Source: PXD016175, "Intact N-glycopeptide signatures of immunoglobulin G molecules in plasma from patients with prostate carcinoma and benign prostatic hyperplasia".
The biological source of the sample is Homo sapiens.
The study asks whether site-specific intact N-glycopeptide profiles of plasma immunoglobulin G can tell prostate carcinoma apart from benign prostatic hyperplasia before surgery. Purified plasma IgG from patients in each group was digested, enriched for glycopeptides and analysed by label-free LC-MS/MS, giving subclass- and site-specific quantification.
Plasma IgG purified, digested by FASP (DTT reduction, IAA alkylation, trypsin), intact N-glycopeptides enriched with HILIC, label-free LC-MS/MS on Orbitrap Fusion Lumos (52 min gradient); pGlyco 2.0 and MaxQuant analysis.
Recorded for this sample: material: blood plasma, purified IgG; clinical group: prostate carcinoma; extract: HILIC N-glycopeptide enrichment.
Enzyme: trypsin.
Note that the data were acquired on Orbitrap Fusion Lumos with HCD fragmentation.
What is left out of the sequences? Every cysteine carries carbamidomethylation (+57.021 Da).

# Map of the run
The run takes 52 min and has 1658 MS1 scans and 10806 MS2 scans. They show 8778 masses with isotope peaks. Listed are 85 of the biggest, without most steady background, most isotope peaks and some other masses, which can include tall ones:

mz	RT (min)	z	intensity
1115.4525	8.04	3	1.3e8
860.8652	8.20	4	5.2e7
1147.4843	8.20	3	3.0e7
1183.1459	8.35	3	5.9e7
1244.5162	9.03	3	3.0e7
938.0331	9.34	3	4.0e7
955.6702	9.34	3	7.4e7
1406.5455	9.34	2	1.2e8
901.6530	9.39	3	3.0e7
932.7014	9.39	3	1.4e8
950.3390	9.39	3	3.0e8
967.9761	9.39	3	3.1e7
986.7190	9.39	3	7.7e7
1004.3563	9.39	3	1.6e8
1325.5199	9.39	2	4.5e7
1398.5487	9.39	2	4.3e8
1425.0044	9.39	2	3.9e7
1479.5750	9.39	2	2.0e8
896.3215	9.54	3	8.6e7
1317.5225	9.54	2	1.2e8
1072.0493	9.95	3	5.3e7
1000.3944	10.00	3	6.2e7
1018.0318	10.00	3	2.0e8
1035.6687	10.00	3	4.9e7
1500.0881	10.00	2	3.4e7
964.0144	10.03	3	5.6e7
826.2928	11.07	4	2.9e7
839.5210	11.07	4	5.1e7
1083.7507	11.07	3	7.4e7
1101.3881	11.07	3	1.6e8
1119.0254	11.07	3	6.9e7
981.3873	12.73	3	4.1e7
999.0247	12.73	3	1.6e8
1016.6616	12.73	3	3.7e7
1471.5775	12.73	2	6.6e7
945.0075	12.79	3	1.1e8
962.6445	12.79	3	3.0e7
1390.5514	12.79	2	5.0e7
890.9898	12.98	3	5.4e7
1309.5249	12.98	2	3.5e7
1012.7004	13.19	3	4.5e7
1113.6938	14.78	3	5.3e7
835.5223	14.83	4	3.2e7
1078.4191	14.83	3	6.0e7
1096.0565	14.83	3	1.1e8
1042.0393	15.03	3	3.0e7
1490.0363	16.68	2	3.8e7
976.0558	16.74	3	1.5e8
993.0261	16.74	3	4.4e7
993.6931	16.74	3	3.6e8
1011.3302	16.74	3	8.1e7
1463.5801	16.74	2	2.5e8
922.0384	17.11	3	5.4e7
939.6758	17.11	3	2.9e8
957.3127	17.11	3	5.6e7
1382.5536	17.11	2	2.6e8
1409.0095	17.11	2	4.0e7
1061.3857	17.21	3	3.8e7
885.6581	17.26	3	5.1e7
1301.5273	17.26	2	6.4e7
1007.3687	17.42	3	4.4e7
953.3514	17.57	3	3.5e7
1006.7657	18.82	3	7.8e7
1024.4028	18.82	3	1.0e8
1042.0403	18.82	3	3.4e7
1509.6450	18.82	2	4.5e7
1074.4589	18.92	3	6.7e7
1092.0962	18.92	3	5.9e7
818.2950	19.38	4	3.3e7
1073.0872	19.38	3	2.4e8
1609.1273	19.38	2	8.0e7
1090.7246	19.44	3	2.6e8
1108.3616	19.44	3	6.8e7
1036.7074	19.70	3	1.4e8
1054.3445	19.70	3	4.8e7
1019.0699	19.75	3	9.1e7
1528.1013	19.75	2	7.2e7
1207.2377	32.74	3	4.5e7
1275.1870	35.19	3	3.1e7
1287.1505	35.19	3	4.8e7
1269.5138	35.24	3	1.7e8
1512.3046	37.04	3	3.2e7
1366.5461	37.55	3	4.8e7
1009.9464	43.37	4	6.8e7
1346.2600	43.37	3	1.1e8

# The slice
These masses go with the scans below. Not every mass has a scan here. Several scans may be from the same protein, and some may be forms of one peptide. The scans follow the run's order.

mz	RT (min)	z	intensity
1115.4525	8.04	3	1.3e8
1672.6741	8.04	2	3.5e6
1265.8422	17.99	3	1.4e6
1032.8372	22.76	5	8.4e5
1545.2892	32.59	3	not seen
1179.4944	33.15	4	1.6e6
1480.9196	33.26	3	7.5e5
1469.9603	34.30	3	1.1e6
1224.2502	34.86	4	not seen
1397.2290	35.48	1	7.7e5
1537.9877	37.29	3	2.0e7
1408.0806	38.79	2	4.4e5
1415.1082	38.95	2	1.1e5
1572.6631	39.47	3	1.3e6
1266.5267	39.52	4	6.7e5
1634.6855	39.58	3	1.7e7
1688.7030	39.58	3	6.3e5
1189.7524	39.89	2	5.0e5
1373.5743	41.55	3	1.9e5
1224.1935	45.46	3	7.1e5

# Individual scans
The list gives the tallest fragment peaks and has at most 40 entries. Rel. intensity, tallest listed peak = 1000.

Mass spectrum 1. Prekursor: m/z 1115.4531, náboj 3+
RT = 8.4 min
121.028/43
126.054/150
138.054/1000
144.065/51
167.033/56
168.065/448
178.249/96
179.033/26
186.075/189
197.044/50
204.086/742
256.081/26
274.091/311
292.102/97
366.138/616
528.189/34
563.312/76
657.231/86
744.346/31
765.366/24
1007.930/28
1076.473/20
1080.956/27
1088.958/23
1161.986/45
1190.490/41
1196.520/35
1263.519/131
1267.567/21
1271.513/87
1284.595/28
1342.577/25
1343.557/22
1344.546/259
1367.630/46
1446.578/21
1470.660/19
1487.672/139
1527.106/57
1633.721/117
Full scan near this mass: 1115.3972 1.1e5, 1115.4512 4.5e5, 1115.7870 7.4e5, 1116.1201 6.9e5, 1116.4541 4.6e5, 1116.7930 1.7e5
Peptide call: YKN[Glycan:HexNAc4Hex5Fuc1NeuAc1]NSDISSTR - 90%
Source protein: Immunoglobulin heavy constant mu (IGHM, P01871)
Annotated peaks: 138.054 HexNAc fragment, 144.065 HexNAc fragment, 168.065 HexNAc-2H2O, 186.075 HexNAc-H2O, 204.086 HexNAc, 274.091 NeuAc-H2O, 292.102 NeuAc, 366.138 HexHexNAc, 528.189 Hex2HexNAc, 563.312 y5, 657.231 HexHexNAcNeuAc, 744.346 Y1^2, 765.366 y7, 1007.930 Y4^2, 1088.958 Y5^2, 1284.595 Y0, 1487.672 Y1

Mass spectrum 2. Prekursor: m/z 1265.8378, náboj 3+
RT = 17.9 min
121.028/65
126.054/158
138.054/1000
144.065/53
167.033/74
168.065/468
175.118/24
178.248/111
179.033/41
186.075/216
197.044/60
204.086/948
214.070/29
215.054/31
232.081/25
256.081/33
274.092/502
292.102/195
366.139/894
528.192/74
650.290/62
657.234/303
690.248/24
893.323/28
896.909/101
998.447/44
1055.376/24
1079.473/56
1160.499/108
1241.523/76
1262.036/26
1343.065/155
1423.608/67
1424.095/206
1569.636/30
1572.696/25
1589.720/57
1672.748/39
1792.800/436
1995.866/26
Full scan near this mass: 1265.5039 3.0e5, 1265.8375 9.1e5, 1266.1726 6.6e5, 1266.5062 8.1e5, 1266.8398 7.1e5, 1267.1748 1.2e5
Peptide call: no confident match

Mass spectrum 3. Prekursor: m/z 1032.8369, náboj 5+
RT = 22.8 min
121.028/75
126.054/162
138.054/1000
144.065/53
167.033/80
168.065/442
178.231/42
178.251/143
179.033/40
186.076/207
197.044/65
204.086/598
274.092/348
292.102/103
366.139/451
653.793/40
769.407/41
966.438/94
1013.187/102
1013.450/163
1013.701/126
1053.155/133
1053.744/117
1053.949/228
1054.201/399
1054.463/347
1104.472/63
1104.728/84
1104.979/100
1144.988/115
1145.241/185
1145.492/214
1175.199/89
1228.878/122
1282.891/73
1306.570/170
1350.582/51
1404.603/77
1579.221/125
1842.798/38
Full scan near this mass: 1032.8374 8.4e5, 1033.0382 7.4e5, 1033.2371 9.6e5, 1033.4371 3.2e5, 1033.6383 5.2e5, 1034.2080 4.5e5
Peptide call: no peptide assigned

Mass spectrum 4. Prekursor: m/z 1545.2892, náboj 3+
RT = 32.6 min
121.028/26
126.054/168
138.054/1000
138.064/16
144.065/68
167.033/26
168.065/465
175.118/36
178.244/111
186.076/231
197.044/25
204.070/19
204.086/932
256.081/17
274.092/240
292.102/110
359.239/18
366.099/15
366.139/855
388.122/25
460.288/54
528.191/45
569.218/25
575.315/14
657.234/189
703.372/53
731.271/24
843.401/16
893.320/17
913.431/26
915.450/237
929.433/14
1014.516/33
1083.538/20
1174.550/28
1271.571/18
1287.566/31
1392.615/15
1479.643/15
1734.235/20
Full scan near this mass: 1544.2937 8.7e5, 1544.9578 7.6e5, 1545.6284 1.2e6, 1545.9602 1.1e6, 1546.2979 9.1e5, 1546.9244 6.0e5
Peptide call: no reliable match

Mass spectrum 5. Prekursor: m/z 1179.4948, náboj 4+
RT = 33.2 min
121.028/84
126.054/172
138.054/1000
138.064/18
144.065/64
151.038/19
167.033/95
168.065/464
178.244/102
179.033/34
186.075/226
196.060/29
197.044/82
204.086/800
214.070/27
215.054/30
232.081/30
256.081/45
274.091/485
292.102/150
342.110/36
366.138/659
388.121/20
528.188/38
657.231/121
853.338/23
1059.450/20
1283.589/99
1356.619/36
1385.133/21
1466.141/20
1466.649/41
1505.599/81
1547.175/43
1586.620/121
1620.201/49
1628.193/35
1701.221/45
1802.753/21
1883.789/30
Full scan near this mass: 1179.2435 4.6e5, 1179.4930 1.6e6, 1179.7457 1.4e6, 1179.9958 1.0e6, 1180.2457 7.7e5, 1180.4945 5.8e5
Peptide call: no reliable match

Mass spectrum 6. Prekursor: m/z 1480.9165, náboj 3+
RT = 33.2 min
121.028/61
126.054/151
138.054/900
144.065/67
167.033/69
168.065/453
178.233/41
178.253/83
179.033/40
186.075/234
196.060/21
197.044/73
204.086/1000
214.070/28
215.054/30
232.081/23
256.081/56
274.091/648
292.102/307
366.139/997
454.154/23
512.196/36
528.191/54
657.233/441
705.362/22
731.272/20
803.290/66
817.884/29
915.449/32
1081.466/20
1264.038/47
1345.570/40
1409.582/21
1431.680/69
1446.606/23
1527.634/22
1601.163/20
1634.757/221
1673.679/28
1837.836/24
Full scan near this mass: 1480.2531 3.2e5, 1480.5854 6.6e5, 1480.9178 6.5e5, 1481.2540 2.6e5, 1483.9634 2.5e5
Peptide call: unassigned

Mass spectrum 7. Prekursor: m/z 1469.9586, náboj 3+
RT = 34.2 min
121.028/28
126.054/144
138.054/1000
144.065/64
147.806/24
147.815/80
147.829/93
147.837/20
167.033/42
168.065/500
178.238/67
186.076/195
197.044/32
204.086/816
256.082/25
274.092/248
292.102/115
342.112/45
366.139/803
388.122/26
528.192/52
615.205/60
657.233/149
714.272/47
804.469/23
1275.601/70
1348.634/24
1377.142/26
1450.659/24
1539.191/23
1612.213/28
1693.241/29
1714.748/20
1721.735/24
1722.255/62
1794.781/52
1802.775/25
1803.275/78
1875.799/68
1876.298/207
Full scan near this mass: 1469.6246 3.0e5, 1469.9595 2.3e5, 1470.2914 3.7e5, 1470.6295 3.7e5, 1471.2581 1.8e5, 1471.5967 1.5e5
Peptide call: none found

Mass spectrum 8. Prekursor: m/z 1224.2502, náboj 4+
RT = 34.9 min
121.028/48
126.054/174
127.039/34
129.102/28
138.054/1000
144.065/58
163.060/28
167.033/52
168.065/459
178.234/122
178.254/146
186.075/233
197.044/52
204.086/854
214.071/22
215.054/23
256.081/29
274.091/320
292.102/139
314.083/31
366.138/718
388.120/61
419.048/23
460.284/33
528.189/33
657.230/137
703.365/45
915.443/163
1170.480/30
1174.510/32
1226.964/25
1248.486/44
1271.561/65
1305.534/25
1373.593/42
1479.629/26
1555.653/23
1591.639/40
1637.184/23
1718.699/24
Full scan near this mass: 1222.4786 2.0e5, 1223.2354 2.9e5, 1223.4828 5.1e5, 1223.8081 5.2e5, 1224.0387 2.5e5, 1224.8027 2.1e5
Peptide call: unassigned

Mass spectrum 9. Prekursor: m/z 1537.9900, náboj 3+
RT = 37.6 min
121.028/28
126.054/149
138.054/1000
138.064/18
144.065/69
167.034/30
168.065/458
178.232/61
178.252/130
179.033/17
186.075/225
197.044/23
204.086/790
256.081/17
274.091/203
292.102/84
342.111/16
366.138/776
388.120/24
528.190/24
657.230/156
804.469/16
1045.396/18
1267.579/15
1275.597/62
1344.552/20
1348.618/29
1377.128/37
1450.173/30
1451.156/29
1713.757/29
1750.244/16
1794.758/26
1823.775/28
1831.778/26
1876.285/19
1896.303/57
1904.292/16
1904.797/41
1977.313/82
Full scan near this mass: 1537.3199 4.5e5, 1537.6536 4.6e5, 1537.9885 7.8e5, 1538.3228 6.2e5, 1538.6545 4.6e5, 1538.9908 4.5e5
Peptide call: no reliable match

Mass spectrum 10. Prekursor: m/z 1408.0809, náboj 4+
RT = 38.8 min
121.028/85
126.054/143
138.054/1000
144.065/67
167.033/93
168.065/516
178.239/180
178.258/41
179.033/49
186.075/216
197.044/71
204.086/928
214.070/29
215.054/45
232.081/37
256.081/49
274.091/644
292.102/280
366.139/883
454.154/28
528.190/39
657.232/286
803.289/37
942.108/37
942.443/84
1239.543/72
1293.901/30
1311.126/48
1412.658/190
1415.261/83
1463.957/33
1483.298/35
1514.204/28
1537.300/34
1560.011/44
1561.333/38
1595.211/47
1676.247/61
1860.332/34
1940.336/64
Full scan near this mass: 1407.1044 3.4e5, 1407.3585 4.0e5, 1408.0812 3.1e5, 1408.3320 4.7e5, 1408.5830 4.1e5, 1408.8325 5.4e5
Peptide call: unknown

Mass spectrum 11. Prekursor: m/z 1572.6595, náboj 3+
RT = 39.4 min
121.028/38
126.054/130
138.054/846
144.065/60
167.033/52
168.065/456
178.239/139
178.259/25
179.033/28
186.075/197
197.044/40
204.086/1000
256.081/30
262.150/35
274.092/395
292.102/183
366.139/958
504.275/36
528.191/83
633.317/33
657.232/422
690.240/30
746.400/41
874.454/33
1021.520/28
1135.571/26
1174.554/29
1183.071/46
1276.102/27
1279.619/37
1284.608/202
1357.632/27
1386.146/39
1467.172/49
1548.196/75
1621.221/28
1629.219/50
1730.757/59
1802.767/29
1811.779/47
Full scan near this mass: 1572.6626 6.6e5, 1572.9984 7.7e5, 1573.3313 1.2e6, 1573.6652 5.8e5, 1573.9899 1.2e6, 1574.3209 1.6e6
Peptide call: AALAAFNAQNN[Glycan:HexNAc4Hex5Fuc1NeuAc2]GSNFQLEEISR - 90%
Source protein: Alpha-2-HS-glycoprotein (AHSG, P02765)
Annotated peaks: 138.054 HexNAc fragment, 144.065 HexNAc fragment, 168.065 HexNAc-2H2O, 186.075 HexNAc-H2O, 204.086 HexNAc, 262.150 y2, 274.092 NeuAc-H2O, 292.102 NeuAc, 366.139 HexHexNAc, 504.275 y4, 528.191 Hex2HexNAc, 633.317 y5, 657.232 HexHexNAcNeuAc, 746.400 y6, 874.454 y7, 1021.520 y8, 1135.571 y9, 1183.071 Y0^2, 1279.619 y11, 1284.608 Y1^2, 1357.632 Y1+Fuc^2, 1386.146 Y2^2, 1467.172 Y3^2, 1548.196 Y4^2, 1629.219 Y5^2

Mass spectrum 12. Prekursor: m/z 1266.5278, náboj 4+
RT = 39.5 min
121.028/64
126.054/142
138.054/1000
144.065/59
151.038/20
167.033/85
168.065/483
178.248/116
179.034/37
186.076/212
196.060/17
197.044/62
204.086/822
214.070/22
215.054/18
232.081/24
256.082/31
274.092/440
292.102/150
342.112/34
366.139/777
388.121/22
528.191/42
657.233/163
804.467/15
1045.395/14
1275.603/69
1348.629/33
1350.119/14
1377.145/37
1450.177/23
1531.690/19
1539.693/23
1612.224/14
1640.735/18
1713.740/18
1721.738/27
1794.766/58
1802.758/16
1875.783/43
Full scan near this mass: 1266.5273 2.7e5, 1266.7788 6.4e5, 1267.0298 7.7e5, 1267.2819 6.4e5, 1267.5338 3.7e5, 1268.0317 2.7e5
Peptide call: not identified

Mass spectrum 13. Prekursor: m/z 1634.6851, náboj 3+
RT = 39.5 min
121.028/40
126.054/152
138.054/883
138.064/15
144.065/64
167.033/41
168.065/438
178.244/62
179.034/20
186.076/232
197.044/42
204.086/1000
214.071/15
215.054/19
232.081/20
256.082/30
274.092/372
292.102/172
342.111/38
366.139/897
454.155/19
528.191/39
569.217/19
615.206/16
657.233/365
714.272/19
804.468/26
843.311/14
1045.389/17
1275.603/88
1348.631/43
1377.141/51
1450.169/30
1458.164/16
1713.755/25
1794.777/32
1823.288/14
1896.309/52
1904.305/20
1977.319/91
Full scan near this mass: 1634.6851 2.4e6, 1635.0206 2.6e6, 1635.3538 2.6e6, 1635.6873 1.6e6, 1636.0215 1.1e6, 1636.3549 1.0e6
Peptide call: LAGKPTHVN[Glycan:HexNAc5Hex5Fuc1NeuAc2]VSVVMAEVDGTCY at M+1 - 90%
Source protein: Isoform 1 of Immunoglobulin heavy constant alpha 1 (IGHA1, P01876-1)
Annotated peaks: 138.054 HexNAc fragment, 144.065 HexNAc fragment, 168.065 HexNAc-2H2O, 186.076 HexNAc-H2O, 204.086 HexNAc, 274.092 NeuAc-H2O, 292.102 NeuAc, 342.111 y2, 366.139 HexHexNAc, 528.191 Hex2HexNAc, 615.206 y5, 657.233 HexHexNAcNeuAc, 714.272 y6, 804.468 b8, 843.311 y7, 1045.389 y9, 1275.603 Y1^2, 1348.631 Y1+Fuc^2, 1377.141 Y2^2, 1450.169 Y2+Fuc^2, 1458.164 Y3^2

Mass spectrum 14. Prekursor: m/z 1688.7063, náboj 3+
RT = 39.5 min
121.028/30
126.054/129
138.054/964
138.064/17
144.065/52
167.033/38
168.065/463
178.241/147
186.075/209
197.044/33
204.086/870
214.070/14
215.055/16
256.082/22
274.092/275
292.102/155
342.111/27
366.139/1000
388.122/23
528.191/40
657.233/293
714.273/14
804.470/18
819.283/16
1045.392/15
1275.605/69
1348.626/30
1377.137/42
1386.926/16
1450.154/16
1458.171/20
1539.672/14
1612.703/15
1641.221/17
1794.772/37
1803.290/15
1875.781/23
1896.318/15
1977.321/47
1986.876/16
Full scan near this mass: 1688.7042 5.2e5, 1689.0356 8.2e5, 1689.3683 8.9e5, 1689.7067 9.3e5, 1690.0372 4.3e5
Peptide call: not identified

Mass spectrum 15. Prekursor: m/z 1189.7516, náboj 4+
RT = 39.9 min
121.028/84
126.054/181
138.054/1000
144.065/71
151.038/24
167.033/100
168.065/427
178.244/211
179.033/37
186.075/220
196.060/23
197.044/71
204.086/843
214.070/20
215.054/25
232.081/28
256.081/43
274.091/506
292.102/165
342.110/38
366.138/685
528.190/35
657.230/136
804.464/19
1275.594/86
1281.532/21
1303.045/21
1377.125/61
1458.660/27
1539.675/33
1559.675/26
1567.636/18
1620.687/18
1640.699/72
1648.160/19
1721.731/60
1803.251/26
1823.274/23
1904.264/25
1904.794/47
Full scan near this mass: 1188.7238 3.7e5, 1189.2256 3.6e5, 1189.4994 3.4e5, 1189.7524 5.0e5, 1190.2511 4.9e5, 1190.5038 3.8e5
Peptide call: no confident match

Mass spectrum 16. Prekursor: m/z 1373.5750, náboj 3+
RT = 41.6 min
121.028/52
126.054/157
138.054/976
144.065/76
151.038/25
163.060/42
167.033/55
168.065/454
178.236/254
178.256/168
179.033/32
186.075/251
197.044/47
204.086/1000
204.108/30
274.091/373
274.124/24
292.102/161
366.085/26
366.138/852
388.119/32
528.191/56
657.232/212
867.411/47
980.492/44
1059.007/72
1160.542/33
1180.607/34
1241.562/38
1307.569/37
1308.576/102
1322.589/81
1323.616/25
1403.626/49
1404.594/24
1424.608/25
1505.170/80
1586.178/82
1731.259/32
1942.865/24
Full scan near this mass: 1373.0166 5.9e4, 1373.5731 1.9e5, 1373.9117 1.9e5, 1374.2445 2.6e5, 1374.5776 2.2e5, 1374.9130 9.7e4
Peptide call: no peptide assigned

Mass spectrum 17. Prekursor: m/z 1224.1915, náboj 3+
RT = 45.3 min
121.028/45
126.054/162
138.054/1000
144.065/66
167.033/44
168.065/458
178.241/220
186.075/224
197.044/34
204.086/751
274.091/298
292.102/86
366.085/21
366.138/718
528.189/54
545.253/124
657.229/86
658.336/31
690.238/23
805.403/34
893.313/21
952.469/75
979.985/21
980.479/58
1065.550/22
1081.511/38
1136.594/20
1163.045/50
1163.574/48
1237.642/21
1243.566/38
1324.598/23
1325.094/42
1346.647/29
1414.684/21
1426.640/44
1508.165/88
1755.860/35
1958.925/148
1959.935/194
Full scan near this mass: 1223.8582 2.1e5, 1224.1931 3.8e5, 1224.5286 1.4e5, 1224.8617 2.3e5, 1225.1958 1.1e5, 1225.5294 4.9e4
Peptide call: YLGN[Glycan:HexNAc4Hex5NeuAc1]ATAIFFLPDEGK at M+1 - 90%
Source protein: Alpha-1-antitrypsin (SERPINA1, P01009)
Annotated peaks: 138.054 HexNAc fragment, 144.065 HexNAc fragment, 168.065 HexNAc-2H2O, 186.075 HexNAc-H2O, 204.086 HexNAc, 274.091 NeuAc-H2O, 292.102 NeuAc, 366.138 HexHexNAc, 528.189 Hex2HexNAc, 545.253 y5, 657.229 HexHexNAcNeuAc, 658.336 y6, 805.403 y7, 952.469 y8, 979.985 Y1^2, 980.479 Y1^2 iso1, 1065.550 y9, 1136.594 y10, 1237.642 y11, 1243.566 Y4^2, 1324.598 Y5^2, 1325.094 Y5^2 iso1

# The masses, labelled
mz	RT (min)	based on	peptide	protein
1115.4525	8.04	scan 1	YKN[Glycan:HexNAc4Hex5Fuc1NeuAc1]NSDISSTR	IGHM
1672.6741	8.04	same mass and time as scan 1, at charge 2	YKN[Glycan:HexNAc4Hex5Fuc1NeuAc1]NSDISSTR	IGHM
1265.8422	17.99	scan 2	unknown	-
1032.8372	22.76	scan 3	unknown	-
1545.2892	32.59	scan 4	unknown	-
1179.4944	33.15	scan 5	unknown	-
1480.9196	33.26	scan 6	unknown	-
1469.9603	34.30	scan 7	unknown	-
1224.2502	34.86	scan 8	unknown	-
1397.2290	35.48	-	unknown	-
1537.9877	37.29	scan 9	unknown	-
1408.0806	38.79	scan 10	unknown	-
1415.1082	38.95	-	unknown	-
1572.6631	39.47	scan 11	AALAAFNAQNN[Glycan:HexNAc4Hex5Fuc1NeuAc2]GSNFQLEEISR	AHSG
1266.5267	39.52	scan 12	unknown	-
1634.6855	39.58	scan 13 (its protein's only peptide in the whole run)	LAGKPTHVN[Glycan:HexNAc5Hex5Fuc1NeuAc2]VSVVMAEVDGTCY at M+1	IGHA1 (rests on one peptide)
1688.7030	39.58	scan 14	unknown	-
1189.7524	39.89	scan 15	unknown	-
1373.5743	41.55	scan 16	unknown	-
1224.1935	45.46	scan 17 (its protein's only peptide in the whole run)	YLGN[Glycan:HexNAc4Hex5NeuAc1]ATAIFFLPDEGK at M+1	SERPINA1 (rests on one peptide)